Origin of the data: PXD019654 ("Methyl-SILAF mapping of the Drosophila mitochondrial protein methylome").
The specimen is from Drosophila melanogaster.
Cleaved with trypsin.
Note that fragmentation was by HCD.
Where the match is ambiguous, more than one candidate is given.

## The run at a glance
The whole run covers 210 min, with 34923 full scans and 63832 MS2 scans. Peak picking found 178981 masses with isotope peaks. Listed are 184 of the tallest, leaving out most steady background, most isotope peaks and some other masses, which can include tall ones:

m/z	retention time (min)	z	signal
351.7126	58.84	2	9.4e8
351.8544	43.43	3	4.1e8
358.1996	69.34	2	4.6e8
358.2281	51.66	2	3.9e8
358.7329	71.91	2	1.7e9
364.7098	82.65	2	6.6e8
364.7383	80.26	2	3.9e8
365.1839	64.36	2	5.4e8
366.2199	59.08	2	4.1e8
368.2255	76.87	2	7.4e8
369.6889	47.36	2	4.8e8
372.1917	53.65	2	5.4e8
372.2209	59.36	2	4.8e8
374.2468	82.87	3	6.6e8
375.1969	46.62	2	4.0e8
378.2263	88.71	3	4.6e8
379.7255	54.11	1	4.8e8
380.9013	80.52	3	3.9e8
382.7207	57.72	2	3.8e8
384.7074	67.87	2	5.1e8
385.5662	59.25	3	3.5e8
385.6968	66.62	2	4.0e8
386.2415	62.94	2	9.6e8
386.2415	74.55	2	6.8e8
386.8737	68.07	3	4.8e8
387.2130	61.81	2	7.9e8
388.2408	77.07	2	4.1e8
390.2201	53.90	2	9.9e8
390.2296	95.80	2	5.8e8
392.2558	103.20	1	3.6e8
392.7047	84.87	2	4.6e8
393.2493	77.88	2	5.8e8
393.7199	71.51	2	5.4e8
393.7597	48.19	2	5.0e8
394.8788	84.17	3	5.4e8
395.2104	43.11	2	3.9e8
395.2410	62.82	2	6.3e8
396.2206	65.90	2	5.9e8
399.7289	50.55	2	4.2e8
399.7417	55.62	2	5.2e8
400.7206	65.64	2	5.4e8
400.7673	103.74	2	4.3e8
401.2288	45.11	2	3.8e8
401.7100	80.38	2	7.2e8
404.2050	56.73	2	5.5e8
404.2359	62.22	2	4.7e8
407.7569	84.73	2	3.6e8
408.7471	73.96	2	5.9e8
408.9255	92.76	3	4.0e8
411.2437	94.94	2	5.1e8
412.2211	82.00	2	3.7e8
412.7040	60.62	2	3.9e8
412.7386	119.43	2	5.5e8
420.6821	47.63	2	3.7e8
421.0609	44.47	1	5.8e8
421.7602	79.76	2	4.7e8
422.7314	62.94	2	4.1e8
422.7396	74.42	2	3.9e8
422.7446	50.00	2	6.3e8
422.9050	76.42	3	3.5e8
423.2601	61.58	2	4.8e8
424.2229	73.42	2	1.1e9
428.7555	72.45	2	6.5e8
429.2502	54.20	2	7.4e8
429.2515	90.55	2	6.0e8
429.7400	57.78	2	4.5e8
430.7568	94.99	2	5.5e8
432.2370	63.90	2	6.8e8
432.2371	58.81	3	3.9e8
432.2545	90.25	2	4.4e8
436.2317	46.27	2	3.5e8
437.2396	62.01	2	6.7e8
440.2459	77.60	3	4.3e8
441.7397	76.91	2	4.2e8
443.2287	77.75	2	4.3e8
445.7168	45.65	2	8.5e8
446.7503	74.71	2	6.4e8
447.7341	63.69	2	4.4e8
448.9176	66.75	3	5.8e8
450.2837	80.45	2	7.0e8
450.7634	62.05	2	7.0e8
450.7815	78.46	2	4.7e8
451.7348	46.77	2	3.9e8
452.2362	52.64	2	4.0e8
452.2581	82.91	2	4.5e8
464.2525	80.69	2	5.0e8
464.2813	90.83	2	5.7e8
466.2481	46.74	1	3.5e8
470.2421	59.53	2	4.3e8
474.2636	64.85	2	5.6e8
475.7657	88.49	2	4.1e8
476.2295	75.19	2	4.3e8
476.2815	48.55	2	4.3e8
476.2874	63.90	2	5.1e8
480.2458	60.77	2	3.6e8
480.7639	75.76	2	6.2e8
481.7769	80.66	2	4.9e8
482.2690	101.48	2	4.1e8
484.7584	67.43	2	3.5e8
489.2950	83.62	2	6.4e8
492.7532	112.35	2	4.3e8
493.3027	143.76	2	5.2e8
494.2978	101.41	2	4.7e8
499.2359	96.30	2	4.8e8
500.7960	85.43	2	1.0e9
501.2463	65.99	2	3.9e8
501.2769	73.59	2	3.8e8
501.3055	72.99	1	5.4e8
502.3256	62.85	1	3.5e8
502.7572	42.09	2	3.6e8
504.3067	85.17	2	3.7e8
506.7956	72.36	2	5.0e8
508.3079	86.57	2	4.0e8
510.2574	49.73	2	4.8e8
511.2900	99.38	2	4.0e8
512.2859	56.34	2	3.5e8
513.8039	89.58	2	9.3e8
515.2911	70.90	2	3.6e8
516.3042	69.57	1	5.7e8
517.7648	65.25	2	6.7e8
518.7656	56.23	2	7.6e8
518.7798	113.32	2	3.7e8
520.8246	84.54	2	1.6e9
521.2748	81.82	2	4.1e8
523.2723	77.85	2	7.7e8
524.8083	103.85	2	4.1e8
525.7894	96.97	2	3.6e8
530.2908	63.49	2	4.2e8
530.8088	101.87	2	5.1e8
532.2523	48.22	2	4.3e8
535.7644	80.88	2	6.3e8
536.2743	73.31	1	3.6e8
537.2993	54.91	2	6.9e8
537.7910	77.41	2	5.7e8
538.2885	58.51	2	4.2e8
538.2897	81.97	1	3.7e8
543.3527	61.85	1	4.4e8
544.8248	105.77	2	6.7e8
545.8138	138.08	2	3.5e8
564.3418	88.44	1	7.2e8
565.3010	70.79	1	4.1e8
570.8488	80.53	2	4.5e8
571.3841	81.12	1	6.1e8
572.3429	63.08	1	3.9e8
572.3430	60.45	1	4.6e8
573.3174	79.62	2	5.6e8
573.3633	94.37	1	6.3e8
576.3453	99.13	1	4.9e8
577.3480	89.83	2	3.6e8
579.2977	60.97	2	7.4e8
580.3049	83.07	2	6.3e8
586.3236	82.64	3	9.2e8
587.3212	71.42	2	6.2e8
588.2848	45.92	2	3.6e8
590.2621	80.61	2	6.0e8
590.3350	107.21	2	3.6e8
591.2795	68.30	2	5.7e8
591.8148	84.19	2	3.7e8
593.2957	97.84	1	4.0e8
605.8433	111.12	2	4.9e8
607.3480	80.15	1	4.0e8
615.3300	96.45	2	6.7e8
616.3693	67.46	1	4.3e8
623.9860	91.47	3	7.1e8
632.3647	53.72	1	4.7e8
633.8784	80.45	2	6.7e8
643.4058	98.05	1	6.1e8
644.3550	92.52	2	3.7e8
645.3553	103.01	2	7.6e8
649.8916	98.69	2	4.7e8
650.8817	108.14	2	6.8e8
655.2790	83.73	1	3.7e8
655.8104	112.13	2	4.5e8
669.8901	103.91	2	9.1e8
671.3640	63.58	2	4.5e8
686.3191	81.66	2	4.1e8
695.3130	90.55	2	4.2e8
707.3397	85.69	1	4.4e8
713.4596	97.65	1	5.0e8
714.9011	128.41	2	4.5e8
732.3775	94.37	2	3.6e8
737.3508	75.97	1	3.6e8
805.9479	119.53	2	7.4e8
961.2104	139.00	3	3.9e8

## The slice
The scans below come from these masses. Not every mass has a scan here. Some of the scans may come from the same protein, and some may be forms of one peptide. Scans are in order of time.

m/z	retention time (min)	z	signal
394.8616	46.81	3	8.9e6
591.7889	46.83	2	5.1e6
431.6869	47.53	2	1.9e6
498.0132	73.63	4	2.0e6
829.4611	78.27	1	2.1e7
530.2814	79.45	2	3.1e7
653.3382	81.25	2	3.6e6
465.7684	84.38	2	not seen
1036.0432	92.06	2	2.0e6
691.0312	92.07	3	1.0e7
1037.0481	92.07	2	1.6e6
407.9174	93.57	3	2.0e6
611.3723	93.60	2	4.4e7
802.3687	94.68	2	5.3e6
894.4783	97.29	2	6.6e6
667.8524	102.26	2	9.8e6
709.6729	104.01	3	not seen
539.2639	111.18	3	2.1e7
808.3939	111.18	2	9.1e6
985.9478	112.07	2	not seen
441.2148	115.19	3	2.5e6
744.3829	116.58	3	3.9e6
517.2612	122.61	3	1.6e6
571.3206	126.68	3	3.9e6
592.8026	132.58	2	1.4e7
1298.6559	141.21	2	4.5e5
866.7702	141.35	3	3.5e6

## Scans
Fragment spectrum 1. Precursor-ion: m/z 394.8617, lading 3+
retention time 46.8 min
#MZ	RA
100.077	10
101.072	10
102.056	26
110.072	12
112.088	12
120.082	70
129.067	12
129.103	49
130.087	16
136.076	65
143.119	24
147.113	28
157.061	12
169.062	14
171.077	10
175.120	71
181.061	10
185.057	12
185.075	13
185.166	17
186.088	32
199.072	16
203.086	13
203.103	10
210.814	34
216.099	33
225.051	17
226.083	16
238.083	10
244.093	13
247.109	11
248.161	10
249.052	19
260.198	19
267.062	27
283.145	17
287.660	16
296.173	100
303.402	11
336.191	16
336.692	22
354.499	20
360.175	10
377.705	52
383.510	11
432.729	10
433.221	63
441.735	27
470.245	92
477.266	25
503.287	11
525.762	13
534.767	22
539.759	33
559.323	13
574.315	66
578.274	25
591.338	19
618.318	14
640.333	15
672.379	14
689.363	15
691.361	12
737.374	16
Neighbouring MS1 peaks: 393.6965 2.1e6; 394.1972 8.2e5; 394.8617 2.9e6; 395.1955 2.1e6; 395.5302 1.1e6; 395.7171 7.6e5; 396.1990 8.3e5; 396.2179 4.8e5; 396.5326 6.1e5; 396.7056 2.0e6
ID: NEGQYPYRR
Reliability: 0.99
Protein: Probable cytochrome P450 12e1, mitochondrial (Cyp12e1, Q9VGZ0)
Fragment assignments: 101.072 imm. Q | 102.056 imm. E | 112.088 imm. R-NH3 | 136.076 imm. Y | 175.120 y1 | 186.088 internal GQ | 216.099 a2 | 226.083 b2-H2O | 244.093 b2 | 287.660 y4-NH3++ | 296.173 y4++ | 377.705 y5++ | 433.221 y6-NH3++ | 441.735 y6++ | 470.245 y7++ | 525.762 y8-H2O++ | 534.767 y8++ | 574.315 y4-NH3 | 591.338 y4 | 737.374 y5-NH3

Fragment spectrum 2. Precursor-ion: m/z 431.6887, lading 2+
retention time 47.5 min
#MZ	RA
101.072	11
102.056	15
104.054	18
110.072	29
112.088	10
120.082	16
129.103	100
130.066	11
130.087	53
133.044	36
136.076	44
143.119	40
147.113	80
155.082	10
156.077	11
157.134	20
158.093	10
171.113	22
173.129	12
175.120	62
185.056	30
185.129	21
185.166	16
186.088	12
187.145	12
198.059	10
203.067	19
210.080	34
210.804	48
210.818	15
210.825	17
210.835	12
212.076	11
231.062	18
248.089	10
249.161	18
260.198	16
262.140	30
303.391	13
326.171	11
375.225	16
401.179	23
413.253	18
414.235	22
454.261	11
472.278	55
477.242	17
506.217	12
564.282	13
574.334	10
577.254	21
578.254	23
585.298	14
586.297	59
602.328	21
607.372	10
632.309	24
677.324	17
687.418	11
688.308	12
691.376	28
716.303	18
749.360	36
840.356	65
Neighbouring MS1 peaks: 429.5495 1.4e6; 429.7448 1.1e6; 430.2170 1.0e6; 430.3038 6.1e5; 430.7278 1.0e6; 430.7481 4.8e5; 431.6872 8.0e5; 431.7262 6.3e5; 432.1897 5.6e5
ID: DDC(+57.02)PLDK
Reliability: 0.90
Protein: Sulfhydryl oxidase (Alr, C0PVB3)
Fragment assignments: 129.103 y1-H2O | 130.087 y1-NH3 | 133.044 imm. C(cam) | 147.113 y1 | 203.067 a2 | 231.062 b2 | 262.140 y2 | 375.225 y3 | 472.278 y4 | 632.309 y5

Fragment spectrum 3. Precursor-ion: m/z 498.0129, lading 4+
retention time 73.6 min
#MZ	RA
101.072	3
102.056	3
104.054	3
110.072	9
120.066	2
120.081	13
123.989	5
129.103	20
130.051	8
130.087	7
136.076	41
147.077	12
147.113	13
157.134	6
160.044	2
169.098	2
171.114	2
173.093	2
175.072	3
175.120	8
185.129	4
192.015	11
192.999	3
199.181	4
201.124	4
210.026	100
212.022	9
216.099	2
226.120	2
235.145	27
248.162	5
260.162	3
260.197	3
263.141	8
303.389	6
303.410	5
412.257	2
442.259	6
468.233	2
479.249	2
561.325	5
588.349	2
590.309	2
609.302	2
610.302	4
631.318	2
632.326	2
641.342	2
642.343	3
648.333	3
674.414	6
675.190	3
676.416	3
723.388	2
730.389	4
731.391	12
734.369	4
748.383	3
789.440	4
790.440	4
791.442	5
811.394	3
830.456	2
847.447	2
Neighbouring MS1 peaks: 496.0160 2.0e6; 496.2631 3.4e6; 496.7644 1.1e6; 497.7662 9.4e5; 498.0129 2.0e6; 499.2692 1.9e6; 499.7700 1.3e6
ID: unidentified

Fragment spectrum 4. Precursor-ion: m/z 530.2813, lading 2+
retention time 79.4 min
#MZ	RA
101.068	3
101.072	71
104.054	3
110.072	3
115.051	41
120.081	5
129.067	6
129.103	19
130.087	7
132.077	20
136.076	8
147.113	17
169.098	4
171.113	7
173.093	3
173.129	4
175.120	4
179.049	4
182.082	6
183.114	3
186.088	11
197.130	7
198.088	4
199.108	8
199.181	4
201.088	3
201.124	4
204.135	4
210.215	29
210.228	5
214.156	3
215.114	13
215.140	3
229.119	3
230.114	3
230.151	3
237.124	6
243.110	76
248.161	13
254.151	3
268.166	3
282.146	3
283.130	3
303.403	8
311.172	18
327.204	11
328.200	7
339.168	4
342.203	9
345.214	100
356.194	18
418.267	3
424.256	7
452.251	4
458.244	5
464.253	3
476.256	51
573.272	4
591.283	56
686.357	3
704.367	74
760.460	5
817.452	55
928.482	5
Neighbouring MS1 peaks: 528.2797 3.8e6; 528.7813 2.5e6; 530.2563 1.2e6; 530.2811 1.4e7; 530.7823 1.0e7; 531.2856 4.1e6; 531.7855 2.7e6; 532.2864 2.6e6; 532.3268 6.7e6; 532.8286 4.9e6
ID: unidentified

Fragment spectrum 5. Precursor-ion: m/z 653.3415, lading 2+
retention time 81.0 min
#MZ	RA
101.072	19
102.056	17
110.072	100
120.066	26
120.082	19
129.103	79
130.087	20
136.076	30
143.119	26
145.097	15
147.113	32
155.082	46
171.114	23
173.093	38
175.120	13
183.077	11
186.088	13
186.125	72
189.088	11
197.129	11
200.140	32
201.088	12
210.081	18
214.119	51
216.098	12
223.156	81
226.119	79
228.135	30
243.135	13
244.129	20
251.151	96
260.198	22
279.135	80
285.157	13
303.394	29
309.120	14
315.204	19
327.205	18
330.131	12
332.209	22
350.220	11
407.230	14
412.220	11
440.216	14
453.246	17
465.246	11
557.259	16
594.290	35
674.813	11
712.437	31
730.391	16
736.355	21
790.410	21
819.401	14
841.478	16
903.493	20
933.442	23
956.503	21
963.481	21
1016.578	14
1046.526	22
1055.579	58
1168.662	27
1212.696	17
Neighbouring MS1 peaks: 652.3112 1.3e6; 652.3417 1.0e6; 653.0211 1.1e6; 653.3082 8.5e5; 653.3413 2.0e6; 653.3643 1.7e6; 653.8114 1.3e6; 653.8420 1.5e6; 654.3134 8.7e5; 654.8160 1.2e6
ID: ATAVNLEEAKPY
Reliability: 0.99
Protein: Probable cytochrome P450 12e1, mitochondrial (Cyp12e1, Q9VGZ0)
Fragment assignments: 102.056 imm. E | 136.076 imm. Y | 145.097 a2 | 155.082 b2-H2O | 173.093 b2 | 226.119 b3-H2O | 244.129 b3 | 279.135 y2 | 285.157 internal AVN | 327.205 internal VNL | 330.131 internal EEA | 407.230 y3 | 440.216 b5-NH3 | 736.355 y6 | 963.481 y8

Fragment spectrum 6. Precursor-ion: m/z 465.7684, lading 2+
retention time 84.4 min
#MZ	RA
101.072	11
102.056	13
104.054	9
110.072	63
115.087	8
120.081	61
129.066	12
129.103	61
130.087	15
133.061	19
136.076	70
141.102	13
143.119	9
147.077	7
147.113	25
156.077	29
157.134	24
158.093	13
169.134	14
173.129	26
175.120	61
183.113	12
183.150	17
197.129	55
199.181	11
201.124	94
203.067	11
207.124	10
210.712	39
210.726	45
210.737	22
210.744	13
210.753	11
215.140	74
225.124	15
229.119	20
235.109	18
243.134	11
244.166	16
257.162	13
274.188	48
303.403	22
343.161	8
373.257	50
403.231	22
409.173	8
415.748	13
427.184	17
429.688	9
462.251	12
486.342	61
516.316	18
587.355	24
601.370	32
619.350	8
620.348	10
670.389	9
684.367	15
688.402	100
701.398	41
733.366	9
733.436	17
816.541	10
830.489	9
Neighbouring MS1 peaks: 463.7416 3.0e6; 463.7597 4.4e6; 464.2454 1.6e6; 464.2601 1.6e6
ID: ELSDLVVR
Reliability: 0.95
Protein: Transcription termination factor 3, mitochondrial (mTerf3, Q9VPD5)
Fragment assignments: 102.056 a1 | 158.093 y1-NH3 | 175.120 y1 | 215.140 a2 | 225.124 b2-H2O | 243.134 b2 | 257.162 y2-NH3 | 274.188 y2 | 373.257 y3 | 427.184 b4-H2O | 486.342 y4 | 601.370 y5 | 670.389 y6-H2O | 688.402 y6

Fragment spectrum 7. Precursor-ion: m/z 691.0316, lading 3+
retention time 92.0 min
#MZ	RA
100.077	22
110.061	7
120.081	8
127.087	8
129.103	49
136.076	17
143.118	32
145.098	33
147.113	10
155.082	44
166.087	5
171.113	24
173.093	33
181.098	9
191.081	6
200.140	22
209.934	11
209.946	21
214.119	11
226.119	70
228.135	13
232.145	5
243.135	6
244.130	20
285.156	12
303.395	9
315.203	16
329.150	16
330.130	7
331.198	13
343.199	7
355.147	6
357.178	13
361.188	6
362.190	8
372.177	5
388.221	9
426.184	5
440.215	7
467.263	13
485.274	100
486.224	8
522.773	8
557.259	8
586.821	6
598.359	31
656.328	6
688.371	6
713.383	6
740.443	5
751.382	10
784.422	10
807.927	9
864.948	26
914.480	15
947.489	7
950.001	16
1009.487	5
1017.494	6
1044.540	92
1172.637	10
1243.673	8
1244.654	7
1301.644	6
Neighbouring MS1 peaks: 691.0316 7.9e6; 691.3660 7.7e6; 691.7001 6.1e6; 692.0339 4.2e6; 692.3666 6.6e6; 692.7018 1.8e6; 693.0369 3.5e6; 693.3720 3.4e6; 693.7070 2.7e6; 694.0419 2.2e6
Against scan 5, this peptide measures about 765.40 Da heavier. Recurring here: that scan's b2 and b3. Moved by the same mass: that scan's y2 to 1044.540 (y10 here), y3 to 1172.637 (y11 here).
ID: ATAVNLEEAKPYADIPGPSK
Reliability: 0.99
Protein: Probable cytochrome P450 12e1, mitochondrial (Cyp12e1, Q9VGZ0)
Fragment assignments: 129.103 y1-H2O | 136.076 imm. Y | 143.118 internal AV-CO | 145.098 a2 | 147.113 y1 | 155.082 b2-H2O | 171.113 internal AV | 173.093 b2 | 200.140 internal AK | 214.119 internal VN | 226.119 b3-H2O | 228.135 internal NL | 243.135 internal LE | 244.130 b3 | 285.156 internal AVN | 315.203 a4 | 330.130 internal EEA | 331.198 y3 | 343.199 b4 | 357.178 internal NLE | 372.177 internal LEE | 388.221 y4 | 440.215 b5-NH3 | 467.263 y5-H2O | 485.274 y5 | 486.224 internal NLEE | 522.773 y10++ | 586.821 y11++ | 598.359 y6 | 713.383 y7 | 751.382 y14++ | 784.422 y8 | 807.927 y15++ | 864.948 y16++ | 914.480 y17++ | 947.489 y9 | 950.001 y18++ | 1044.540 y10 | 1172.637 y11 | 1243.673 y12

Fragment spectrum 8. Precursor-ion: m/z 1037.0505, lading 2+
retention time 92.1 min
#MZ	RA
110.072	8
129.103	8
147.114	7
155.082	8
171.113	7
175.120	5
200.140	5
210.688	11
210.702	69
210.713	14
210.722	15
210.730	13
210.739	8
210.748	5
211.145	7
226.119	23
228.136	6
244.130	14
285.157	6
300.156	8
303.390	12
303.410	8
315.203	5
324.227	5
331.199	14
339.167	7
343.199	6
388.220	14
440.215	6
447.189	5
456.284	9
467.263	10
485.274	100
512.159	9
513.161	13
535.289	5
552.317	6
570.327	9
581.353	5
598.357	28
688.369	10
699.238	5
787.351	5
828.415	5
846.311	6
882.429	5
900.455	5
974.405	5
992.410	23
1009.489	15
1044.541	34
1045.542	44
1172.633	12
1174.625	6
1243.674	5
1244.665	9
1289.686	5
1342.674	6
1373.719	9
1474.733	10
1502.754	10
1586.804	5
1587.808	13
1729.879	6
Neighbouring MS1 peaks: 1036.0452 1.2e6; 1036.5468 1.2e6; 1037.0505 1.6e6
ID: ATAVNLEEAKPYADIPGPSK with an M+2 precursor
Reliability: 0.99
Protein: Probable cytochrome P450 12e1, mitochondrial (Cyp12e1, Q9VGZ0)
Fragment assignments: 129.103 y1-H2O | 147.114 y1 | 155.082 b2-H2O | 226.119 b3-H2O | 244.130 b3 | 285.157 internal AVN | 300.156 internal ADI | 315.203 a4 | 331.199 y3 | 339.167 internal PGPS | 343.199 b4 | 388.220 y4 | 440.215 b5-NH3 | 447.189 internal PYAD | 467.263 y5-H2O | 485.274 y5 | 552.317 b6-H2O | 570.327 b6 | 598.357 y6 | 828.415 b8 | 882.429 b9-NH3 | 1044.541 y10 | 1045.542 y10 isotope | 1172.633 y11 | 1243.674 y12 | 1586.804 b15 | 1587.808 b15 isotope

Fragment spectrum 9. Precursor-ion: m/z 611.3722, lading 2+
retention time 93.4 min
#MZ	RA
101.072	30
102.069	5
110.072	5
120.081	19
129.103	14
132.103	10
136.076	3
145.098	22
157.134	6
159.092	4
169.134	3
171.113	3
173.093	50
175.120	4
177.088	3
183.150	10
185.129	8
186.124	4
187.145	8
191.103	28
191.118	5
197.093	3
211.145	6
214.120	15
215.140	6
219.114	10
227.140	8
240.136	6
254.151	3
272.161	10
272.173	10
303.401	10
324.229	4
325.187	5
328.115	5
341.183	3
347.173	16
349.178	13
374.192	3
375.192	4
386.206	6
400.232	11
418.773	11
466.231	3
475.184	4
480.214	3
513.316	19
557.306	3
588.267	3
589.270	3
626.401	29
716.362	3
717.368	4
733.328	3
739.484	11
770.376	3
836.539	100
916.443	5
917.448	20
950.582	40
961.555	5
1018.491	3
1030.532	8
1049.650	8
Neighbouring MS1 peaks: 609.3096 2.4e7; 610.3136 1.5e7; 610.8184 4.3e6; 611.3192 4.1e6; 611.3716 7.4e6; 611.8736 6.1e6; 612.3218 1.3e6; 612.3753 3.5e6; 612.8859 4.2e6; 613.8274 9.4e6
ID: TAVNPILLQPR
Reliability: 0.99
Protein: Probable cytochrome P450 12e1, mitochondrial (Cyp12e1, Q9VGZ0)
Fragment assignments: 101.072 imm. Q | 145.098 a2 | 171.113 internal AV | 173.093 b2 | 175.120 y1 | 183.150 internal PI-CO | 186.124 internal VN-CO | 211.145 internal PI | 214.120 internal VN | 254.151 b3-H2O | 272.161 b3 | 272.173 y2 | 324.229 internal PIL | 325.187 internal NPI | 386.206 b4 | 400.232 y3 | 418.773 y7++ | 466.231 b5-NH3 | 513.316 y4 | 626.401 y5 | 739.484 y6 | 836.539 y7 | 1049.650 y9

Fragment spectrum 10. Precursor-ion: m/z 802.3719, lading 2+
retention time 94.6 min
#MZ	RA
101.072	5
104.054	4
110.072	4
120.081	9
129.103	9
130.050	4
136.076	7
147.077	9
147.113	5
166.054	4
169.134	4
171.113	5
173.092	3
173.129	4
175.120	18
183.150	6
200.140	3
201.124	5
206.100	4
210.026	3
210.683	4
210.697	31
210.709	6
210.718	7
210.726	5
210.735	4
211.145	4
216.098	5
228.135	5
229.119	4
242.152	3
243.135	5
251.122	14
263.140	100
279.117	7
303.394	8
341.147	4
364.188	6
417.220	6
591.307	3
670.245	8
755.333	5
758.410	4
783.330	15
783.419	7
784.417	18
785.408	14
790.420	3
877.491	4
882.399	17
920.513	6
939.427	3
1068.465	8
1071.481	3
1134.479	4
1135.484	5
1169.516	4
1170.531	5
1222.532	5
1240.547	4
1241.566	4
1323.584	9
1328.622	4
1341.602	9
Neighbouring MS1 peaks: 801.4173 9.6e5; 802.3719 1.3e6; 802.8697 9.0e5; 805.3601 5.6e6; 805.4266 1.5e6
ID: DESNSHLVGETATPF
Reliability: 0.99
Protein: Probable cytochrome P450 12e1, mitochondrial (Cyp12e1, Q9VGZ0)
Fragment assignments: 110.072 imm. H | 120.081 imm. F | 173.092 internal TA | 263.140 y2 | 364.188 y3 | 417.220 y4-H2O | 670.245 b6 | 755.333 a7 | 783.330 b7 | 882.399 b8 | 939.427 b9 | 1068.465 b10 | 1169.516 b11 | 1222.532 b12-H2O | 1240.547 b12 | 1323.584 b13-H2O | 1341.602 b13

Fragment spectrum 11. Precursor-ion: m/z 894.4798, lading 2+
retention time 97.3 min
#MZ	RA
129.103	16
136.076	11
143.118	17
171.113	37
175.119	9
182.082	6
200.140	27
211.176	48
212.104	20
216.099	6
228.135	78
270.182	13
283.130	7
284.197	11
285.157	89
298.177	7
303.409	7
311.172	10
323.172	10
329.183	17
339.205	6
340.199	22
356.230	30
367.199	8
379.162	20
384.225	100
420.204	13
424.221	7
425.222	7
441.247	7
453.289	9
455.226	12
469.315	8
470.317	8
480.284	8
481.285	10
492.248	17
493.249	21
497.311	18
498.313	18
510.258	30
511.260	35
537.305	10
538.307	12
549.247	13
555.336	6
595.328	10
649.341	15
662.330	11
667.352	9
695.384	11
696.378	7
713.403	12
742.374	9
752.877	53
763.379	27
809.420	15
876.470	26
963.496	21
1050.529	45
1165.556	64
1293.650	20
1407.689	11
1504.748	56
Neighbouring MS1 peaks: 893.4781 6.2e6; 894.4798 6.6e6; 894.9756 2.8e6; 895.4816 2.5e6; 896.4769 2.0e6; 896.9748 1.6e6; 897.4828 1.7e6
ID: GILPNKDSSLTIENMR
Reliability: 0.90
Protein: Probable cytochrome P450 12e1, mitochondrial (Cyp12e1, Q9VGZ0)
Fragment assignments: 143.118 a2 | 171.113 b2 | 175.119 y1 | 284.197 b3 | 340.199 internal PNK | 420.204 y3 | 455.226 internal PNKD | 549.247 y4 | 662.330 y5 | 752.877 y13++ | 763.379 y6 | 809.420 y14++ | 876.470 y7 | 963.496 y8 | 1050.529 y9 | 1165.556 y10 | 1293.650 y11 | 1407.689 y12 | 1504.748 y13

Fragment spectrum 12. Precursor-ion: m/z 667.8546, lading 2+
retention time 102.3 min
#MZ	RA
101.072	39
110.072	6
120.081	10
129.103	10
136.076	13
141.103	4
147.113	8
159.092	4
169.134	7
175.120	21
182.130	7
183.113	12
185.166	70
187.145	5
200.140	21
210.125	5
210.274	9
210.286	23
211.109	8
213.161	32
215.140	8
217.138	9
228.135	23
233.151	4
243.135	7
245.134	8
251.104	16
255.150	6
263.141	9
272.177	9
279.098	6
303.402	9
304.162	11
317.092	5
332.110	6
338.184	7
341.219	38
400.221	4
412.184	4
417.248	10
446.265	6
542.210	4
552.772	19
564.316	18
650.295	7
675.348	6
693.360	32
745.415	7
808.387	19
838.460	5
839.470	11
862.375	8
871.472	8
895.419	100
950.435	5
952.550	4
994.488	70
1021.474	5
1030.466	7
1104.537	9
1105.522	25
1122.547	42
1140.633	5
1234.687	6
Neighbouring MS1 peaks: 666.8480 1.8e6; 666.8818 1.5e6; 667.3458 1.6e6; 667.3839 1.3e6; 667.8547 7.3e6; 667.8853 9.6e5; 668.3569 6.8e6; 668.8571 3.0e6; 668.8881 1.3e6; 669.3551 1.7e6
ID: LVQVSDEFLER
Reliability: 0.99
Protein: Probable cytochrome P450 12e1, mitochondrial (Cyp12e1, Q9VGZ0)
Fragment assignments: 101.072 imm. Q | 120.081 imm. F | 175.120 y1 | 185.166 a2 | 200.140 internal VQ-CO | 213.161 b2 | 215.140 internal LE-CO | 228.135 internal VQ | 243.135 internal LE | 304.162 y2 | 332.110 internal SDE | 341.219 b3 | 400.221 y3-NH3 | 417.248 y3 | 552.772 y9-H2O++ | 564.316 y4 | 675.348 y5-H2O | 693.360 y5 | 808.387 y6 | 895.419 y7 | 994.488 y8 | 1104.537 y9-H2O | 1105.522 y9-NH3 | 1122.547 y9

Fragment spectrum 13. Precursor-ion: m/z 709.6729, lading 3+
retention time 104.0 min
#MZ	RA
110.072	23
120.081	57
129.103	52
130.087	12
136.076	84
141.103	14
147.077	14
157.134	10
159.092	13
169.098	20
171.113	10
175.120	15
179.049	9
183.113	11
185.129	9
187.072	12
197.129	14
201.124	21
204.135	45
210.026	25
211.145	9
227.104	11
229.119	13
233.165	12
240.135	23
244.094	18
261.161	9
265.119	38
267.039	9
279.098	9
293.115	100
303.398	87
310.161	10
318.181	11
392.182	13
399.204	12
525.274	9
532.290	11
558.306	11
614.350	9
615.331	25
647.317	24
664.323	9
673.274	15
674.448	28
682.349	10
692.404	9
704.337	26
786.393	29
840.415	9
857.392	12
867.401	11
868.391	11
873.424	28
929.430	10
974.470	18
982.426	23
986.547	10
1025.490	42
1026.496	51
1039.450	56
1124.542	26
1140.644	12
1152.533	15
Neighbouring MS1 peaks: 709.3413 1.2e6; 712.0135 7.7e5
ID: REVFDGYDGLTSGNGPAWGK with an M+1 precursor
Reliability: 0.99
Protein: Probable cytochrome P450 12e1, mitochondrial (Cyp12e1, Q9VGZ0)
Fragment assignments: 120.081 imm. F | 129.103 y1-H2O | 130.087 y1-NH3 | 136.076 imm. Y | 159.092 imm. W | 204.135 y2 | 532.290 b4 | 558.306 y5 | 615.331 y6 | 647.317 b5 | 704.337 b6 | 786.393 y8 | 867.401 b7 | 873.424 y9 | 974.470 y10 | 982.426 b8 | 1039.450 b9 | 1124.542 a10 | 1152.533 b10

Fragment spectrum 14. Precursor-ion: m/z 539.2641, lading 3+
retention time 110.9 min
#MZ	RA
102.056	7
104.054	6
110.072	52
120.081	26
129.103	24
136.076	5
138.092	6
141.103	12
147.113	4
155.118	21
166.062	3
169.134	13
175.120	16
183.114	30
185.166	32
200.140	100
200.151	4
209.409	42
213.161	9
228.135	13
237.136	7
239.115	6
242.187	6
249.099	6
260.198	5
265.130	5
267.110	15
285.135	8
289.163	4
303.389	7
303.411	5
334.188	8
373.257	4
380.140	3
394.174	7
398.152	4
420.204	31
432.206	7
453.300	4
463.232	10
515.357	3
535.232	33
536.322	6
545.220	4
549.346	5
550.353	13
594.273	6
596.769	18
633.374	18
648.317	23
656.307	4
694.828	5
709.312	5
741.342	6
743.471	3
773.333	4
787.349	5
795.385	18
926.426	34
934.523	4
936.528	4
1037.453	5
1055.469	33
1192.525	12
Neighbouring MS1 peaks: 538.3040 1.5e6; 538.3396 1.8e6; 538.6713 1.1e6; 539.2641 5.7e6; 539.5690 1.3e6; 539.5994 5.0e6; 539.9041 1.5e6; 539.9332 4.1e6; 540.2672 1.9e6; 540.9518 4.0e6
ID: NLPVHEMFLDMNR
Reliability: 0.99
Protein: Probable cytochrome P450 12e1, mitochondrial (Cyp12e1, Q9VGZ0)
Fragment assignments: 102.056 imm. E | 104.054 imm. M | 110.072 imm. H | 120.081 imm. F | 175.120 y1 | 200.140 a2 | 228.135 b2 | 237.136 internal VH | 239.115 internal HE-CO | 249.099 internal HE-H2O | 267.110 internal HE | 289.163 y2 | 334.188 internal PVH | 380.140 internal HEM-H2O | 398.152 internal HEM | 420.204 y3 | 463.232 internal PVHE | 535.232 y4 | 545.220 internal HEMF | 594.273 internal PVHEM | 596.769 y9++ | 648.317 y5 | 694.828 y11++ | 741.342 internal PVHEMF | 795.385 y6 | 926.426 y7 | 1037.453 y8-H2O | 1055.469 y8 | 1192.525 y9

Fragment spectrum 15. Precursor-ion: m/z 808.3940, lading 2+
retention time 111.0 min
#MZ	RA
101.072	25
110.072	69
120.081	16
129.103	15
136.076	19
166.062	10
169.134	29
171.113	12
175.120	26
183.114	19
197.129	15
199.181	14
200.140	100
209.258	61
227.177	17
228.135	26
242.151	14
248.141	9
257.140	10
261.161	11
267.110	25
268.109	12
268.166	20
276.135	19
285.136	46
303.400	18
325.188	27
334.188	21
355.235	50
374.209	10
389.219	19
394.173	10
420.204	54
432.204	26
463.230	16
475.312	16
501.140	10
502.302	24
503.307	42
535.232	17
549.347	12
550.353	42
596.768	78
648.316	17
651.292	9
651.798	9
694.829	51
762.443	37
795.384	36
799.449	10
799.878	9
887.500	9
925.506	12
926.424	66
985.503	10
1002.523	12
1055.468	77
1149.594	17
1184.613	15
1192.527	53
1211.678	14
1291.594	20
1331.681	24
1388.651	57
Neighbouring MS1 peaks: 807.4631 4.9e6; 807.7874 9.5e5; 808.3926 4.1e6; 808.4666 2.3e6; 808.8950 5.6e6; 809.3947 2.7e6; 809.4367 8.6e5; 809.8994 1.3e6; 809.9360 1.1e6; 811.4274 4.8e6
The same neutral mass as scan 14, at another charge and at about the same time. Shared peaks include that scan's y4, y5, y6, y7, y8, y9, y9++ and y11++.
ID: NLPVHEMFLDMNR
Reliability: 0.99
Protein: Probable cytochrome P450 12e1, mitochondrial (Cyp12e1, Q9VGZ0)
Fragment assignments: 110.072 imm. H | 120.081 imm. F | 169.134 internal PV-CO | 175.120 y1 | 197.129 internal PV | 200.140 a2 | 228.135 b2 | 261.161 internal FL | 267.110 internal HE | 325.188 b3 | 334.188 internal PVH | 420.204 y3 | 463.230 internal PVHE | 535.232 y4 | 596.768 y9++ | 648.316 y5 | 694.829 y11++ | 795.384 y6 | 799.878 precursor-NH3++ | 926.424 y7 | 1055.468 y8 | 1192.527 y9 | 1291.594 y10 | 1388.651 y11

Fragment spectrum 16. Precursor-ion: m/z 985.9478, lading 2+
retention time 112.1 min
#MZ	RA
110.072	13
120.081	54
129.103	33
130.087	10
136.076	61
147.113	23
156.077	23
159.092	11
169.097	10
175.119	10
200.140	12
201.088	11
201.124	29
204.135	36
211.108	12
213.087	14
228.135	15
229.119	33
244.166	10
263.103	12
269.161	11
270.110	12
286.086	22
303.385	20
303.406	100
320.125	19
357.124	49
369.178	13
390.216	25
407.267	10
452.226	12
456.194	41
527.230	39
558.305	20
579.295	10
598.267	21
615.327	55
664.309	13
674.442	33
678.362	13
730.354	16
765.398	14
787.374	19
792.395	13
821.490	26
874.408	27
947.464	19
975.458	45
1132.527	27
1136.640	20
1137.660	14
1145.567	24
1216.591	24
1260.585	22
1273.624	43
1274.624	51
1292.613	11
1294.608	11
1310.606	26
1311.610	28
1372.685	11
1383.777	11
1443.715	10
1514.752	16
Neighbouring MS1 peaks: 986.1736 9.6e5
ID: EVFDGYDGLTSGN(+0.98)GPAWGK
Reliability: 0.99
Protein: Probable cytochrome P450 12e1, mitochondrial (Cyp12e1, Q9VGZ0)
Fragment assignments: 120.081 imm. F | 129.103 y1-H2O | 130.087 y1-NH3 | 136.076 imm. Y | 147.113 y1 | 159.092 imm. W | 201.124 a2 | 204.135 y2 | 211.108 b2-H2O | 229.119 b2 | 270.110 internal N(+0.98)GP | 320.125 internal FDG | 390.216 y3 | 558.305 y5 | 615.327 y6 | 730.354 y7 | 787.374 y8 | 874.408 y9 | 975.458 y10 | 1145.567 y12 | 1260.585 y13

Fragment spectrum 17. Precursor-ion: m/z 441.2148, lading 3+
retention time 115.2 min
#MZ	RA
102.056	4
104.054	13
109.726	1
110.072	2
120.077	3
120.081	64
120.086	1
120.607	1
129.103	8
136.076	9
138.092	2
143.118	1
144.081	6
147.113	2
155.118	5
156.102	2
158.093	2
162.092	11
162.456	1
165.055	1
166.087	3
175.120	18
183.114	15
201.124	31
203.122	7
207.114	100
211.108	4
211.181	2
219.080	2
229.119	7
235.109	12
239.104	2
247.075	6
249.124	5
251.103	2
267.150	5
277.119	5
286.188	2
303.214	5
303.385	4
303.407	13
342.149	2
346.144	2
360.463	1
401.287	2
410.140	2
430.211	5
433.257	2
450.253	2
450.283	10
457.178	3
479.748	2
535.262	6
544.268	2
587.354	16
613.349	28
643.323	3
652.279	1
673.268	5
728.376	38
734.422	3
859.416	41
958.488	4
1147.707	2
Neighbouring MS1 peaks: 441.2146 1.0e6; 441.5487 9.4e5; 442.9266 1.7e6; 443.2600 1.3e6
ID: SFEVMDYFKR
Reliability: 0.99
Protein: Probable cytochrome P450 12e1, mitochondrial (Cyp12e1, Q9VGZ0)
Fragment assignments: 102.056 imm. E | 104.054 imm. M | 120.081 imm. F | 136.076 imm. Y | 158.093 y1-NH3 | 175.120 y1 | 201.124 internal EV-CO | 207.114 a2 | 211.108 internal EV-H2O | 219.080 internal MD-CO | 229.119 internal EV | 235.109 b2 | 247.075 internal MD | 249.124 internal FE-CO | 277.119 internal FE | 286.188 y2-NH3 | 303.214 y2 | 346.144 b3-H2O | 410.140 internal MDY | 430.211 y6++ | 433.257 y3-NH3 | 450.283 y3 | 479.748 y7++ | 535.262 y8-H2O++ | 544.268 y8++ | 613.349 y4 | 728.376 y5 | 859.416 y6 | 958.488 y7

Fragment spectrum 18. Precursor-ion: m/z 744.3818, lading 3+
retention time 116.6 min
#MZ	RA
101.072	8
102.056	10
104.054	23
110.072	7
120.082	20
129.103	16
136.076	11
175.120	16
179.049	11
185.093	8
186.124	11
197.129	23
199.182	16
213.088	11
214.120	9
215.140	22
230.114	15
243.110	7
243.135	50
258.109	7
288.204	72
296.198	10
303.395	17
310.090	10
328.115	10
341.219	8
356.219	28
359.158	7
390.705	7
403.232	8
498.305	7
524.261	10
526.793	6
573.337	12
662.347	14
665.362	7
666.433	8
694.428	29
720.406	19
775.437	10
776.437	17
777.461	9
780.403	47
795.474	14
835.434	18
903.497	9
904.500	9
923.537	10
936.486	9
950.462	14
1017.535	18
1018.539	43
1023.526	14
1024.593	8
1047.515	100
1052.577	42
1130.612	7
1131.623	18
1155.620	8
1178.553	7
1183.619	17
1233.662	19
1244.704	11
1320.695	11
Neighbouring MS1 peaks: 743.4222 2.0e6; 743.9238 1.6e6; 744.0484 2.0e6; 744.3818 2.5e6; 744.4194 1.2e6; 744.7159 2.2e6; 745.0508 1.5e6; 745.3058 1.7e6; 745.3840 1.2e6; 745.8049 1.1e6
ID: IIRDPVTQEMPDDFAVDIR with an M+1 precursor
Reliability: 0.99
Protein: Probable cytochrome P450 12e1, mitochondrial (Cyp12e1, Q9VGZ0)
Fragment assignments: 101.072 imm. Q | 102.056 imm. E | 104.054 imm. M | 120.082 imm. F | 175.120 y1 | 185.093 internal DP-CO | 197.129 internal PV | 199.182 a2 | 213.088 internal DP | 230.114 internal TQ | 258.109 internal QE | 288.204 y2 | 328.115 internal PDD | 359.158 internal TQE | 403.232 y3 | 498.305 b4 | 524.261 y9++ | 526.793 b9++ | 573.337 y5 | 666.433 a6 | 694.428 b6 | 720.406 y6 | 777.461 b7-H2O | 795.474 b7 | 835.434 y7 | 923.537 b8 | 950.462 y8 | 1047.515 y9 | 1052.577 b9 | 1155.620 a10 | 1178.553 y10 | 1183.619 b10

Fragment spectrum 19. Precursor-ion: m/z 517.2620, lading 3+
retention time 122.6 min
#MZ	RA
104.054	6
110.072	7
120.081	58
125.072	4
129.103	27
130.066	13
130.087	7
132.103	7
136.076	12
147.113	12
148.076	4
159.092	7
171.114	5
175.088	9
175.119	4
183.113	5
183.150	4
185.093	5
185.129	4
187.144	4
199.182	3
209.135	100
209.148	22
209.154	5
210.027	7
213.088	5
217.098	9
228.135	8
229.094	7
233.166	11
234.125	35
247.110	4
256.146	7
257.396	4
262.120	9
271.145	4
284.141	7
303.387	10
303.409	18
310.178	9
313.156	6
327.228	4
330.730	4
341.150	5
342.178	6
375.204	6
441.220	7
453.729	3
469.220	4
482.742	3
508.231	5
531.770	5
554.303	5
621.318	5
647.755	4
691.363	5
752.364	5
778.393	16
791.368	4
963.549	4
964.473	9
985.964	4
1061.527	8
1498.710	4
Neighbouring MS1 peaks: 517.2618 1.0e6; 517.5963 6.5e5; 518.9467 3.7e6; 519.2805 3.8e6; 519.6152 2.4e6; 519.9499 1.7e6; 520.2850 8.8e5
ID: NFLNPWSHIMYK
Reliability: 0.99
Protein: IP20606p (CG33228-RA, B3DNG1)
Fragment assignments: 104.054 imm. M | 110.072 imm. H | 120.081 imm. F | 129.103 y1-H2O | 130.087 y1-NH3 | 136.076 imm. Y | 147.113 y1 | 159.092 imm. W | 234.125 a2 | 262.120 b2 | 310.178 y2 | 375.204 b3 | 441.220 y3 | 482.742 y7++ | 508.231 internal PWSH | 554.303 y4 | 621.318 internal PWSHI | 691.363 y5 | 778.393 y6 | 964.473 y7 | 1061.527 y8

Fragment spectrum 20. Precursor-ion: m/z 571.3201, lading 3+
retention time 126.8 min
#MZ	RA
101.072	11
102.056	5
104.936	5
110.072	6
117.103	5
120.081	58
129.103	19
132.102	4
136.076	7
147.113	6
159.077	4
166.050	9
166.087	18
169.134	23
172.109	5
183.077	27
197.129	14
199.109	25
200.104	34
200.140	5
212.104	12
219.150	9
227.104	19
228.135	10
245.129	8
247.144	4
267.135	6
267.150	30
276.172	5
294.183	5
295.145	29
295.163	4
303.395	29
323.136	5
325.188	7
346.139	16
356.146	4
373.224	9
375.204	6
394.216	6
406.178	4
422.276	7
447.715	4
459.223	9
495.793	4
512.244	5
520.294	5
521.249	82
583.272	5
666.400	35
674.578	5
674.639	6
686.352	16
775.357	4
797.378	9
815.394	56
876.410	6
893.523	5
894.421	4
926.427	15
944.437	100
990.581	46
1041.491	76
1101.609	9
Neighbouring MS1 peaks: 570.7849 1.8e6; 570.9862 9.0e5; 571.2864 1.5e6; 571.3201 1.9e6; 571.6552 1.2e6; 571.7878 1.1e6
ID: AQFFVQPNIPFKFK with an M+1 precursor
Reliability: 0.99
Protein: Probable cytochrome P450 12e1, mitochondrial (Cyp12e1, Q9VGZ0)
Fragment assignments: 101.072 imm. Q | 120.081 imm. F | 129.103 y1-H2O | 147.113 y1 | 172.109 a2 | 183.077 b2-NH3 | 200.104 b2 | 276.172 y2-H2O | 294.183 y2 | 325.188 y5-NH3++ | 373.224 internal PFK | 375.204 internal FVQ | 394.216 internal FFV | 422.276 y3 | 495.793 y8++ | 520.294 internal PFKF | 666.400 y5 | 893.523 y7 | 990.581 y8 | 1101.609 y9-NH3

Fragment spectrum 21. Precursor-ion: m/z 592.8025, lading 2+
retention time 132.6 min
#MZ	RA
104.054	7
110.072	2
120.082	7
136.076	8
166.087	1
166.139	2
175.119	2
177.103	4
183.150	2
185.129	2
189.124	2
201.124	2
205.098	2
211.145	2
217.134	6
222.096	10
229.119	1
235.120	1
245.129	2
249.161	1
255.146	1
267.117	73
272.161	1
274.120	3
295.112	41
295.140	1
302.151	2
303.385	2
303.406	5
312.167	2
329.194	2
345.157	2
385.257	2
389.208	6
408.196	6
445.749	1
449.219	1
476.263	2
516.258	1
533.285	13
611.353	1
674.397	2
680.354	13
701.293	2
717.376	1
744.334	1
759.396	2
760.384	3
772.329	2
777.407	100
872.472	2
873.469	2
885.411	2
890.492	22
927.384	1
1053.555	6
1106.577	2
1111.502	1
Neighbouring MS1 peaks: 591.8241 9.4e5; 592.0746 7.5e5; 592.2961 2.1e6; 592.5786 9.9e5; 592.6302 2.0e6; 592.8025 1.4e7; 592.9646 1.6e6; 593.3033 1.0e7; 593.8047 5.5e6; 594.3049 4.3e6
ID: MYLPFGFGPR
Reliability: 0.99
Protein: Probable cytochrome P450 12e1, mitochondrial (Cyp12e1, Q9VGZ0)
Fragment assignments: 104.054 imm. M | 120.082 imm. F | 136.076 imm. Y | 175.119 y1 | 177.103 internal FG-CO | 183.150 internal LP-CO | 205.098 internal FG | 211.145 internal LP | 217.134 internal PF-CO | 245.129 internal PF | 255.146 y2-NH3 | 267.117 a2 | 295.112 b2 | 302.151 internal PFG | 312.167 y3-NH3 | 329.194 y3 | 389.208 y7++ | 408.196 b3 | 445.749 y8++ | 449.219 internal PFGF | 476.263 y4 | 516.258 y5-NH3 | 533.285 y5 | 680.354 y6 | 760.384 y7-NH3 | 777.407 y7 | 873.469 y8-NH3 | 890.492 y8 | 1053.555 y9

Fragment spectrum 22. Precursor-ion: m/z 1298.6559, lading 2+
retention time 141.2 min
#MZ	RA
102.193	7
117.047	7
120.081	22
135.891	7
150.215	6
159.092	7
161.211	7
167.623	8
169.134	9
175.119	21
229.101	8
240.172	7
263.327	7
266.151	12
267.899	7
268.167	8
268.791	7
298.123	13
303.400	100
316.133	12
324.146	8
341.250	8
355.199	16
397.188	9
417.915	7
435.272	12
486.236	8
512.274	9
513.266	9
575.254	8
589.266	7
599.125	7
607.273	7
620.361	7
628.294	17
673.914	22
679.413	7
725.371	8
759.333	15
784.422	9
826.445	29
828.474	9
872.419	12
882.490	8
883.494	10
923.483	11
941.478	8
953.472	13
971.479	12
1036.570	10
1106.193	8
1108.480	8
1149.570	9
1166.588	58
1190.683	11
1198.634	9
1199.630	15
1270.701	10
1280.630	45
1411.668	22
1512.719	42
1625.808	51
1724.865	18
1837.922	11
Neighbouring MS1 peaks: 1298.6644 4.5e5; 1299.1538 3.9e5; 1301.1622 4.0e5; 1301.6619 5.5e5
ID: MPSVAGTDLVLTMNPQDYEVIFR
Reliability: 0.90
Protein: Probable cytochrome P450 12e1, mitochondrial (Cyp12e1, Q9VGZ0)
Fragment assignments: 120.081 imm. F | 175.119 y1 | 229.101 b2 | 298.123 b3-H2O | 316.133 b3 | 355.199 internal PSVA | 397.188 b4-H2O | 435.272 y3 | 486.236 b5 | 513.266 internal PSVAGT | 759.333 b8 | 826.445 y6 | 872.419 b9 | 941.478 y7 | 953.472 b10-H2O | 971.479 b10 | 1149.570 y9-NH3 | 1166.588 y9 | 1280.630 y10 | 1411.668 y11 | 1512.719 y12 | 1625.808 y13 | 1724.865 y14

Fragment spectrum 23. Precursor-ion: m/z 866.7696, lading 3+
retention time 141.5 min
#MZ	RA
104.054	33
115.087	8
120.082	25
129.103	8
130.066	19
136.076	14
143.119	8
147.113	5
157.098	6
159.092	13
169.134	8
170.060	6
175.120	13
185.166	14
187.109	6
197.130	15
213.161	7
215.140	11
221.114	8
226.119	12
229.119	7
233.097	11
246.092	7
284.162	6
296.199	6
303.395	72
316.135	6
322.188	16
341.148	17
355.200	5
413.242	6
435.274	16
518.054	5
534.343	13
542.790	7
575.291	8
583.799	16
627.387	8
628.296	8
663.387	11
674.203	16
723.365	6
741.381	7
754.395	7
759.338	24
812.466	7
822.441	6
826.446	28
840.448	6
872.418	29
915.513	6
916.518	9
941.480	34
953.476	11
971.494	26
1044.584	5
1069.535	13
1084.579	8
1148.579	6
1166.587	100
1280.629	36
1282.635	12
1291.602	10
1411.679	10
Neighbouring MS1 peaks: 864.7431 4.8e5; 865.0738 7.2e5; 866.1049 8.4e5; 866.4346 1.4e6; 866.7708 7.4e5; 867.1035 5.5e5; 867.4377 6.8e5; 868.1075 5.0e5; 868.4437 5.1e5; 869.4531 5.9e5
ID: MPSVAGTDLVLTMNPQDYEVIFR with an M+2 precursor
Reliability: 0.99
Protein: Probable cytochrome P450 12e1, mitochondrial (Cyp12e1, Q9VGZ0)
Fragment assignments: 104.054 imm. M | 120.082 imm. F | 136.076 imm. Y | 175.120 y1 | 185.166 internal LV-CO | 187.109 internal SV | 197.130 internal LT-H2O | 213.161 internal LV | 215.140 internal LT | 226.119 internal PQ | 229.119 internal DL | 233.097 internal TM | 246.092 internal MN | 284.162 internal PSV | 316.135 b3 | 322.188 y2 | 341.148 internal PQD | 355.200 internal PSVA | 435.274 y3 | 534.343 y4 | 575.291 y9-NH3++ | 583.799 y9++ | 663.387 y5 | 759.338 b8 | 826.446 y6 | 872.418 b9 | 941.480 y7 | 953.476 b10-H2O | 971.494 b10 | 1069.535 y8 | 1084.579 b11 | 1148.579 y9-H2O | 1166.587 y9 | 1280.629 y10 | 1411.679 y11

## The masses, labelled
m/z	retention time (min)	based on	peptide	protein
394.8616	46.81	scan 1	NEGQYPYRR	Cyp12e1
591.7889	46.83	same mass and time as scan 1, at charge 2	NEGQYPYRR	Cyp12e1
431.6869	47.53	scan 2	DDC(+57.02)PLDK	Alr
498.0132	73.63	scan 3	unknown	-
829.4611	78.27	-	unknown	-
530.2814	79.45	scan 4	unknown	-
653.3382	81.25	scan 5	ATAVNLEEAKPY	Cyp12e1
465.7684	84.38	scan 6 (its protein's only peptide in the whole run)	ELSDLVVR	mTerf3 (rests on one peptide)
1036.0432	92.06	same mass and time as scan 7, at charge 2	ATAVNLEEAKPYADIPGPSK	Cyp12e1
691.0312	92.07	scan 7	ATAVNLEEAKPYADIPGPSK	Cyp12e1
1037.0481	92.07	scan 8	ATAVNLEEAKPYADIPGPSK with an M+2 precursor	Cyp12e1
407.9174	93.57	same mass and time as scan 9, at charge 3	TAVNPILLQPR	Cyp12e1
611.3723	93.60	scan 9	TAVNPILLQPR	Cyp12e1
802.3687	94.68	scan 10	DESNSHLVGETATPF	Cyp12e1
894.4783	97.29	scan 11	GILPNKDSSLTIENMR	Cyp12e1
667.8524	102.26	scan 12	LVQVSDEFLER	Cyp12e1
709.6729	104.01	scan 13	REVFDGYDGLTSGNGPAWGK with an M+1 precursor	Cyp12e1
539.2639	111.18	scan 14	NLPVHEMFLDMNR	Cyp12e1
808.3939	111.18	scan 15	NLPVHEMFLDMNR	Cyp12e1
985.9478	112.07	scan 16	EVFDGYDGLTSGN(+0.98)GPAWGK	Cyp12e1
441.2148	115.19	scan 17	SFEVMDYFKR	Cyp12e1
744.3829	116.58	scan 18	IIRDPVTQEMPDDFAVDIR with an M+1 precursor	Cyp12e1
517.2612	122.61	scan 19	NFLNPWSHIMYK	IP20606p (B3DNG1)
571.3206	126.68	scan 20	AQFFVQPNIPFKFK with an M+1 precursor	Cyp12e1
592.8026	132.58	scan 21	MYLPFGFGPR	Cyp12e1
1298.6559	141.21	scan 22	MPSVAGTDLVLTMNPQDYEVIFR	Cyp12e1
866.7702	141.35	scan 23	MPSVAGTDLVLTMNPQDYEVIFR with an M+2 precursor	Cyp12e1

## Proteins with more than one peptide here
- Scans 1, 5, 7, 8, 9, 10, 11, 12, 13, 14, 15, 16, 17, 18, 20, 21, 22 and 23: 15 peptides of Probable cytochrome P450 12e1, mitochondrial (Cyp12e1, Q9VGZ0). These scans cover residues 27-46, 61-73, 81-122, 126-145, 148-158, 167-177, 180-198, 355-370, 442-466 and 503-516 of its 522 residues.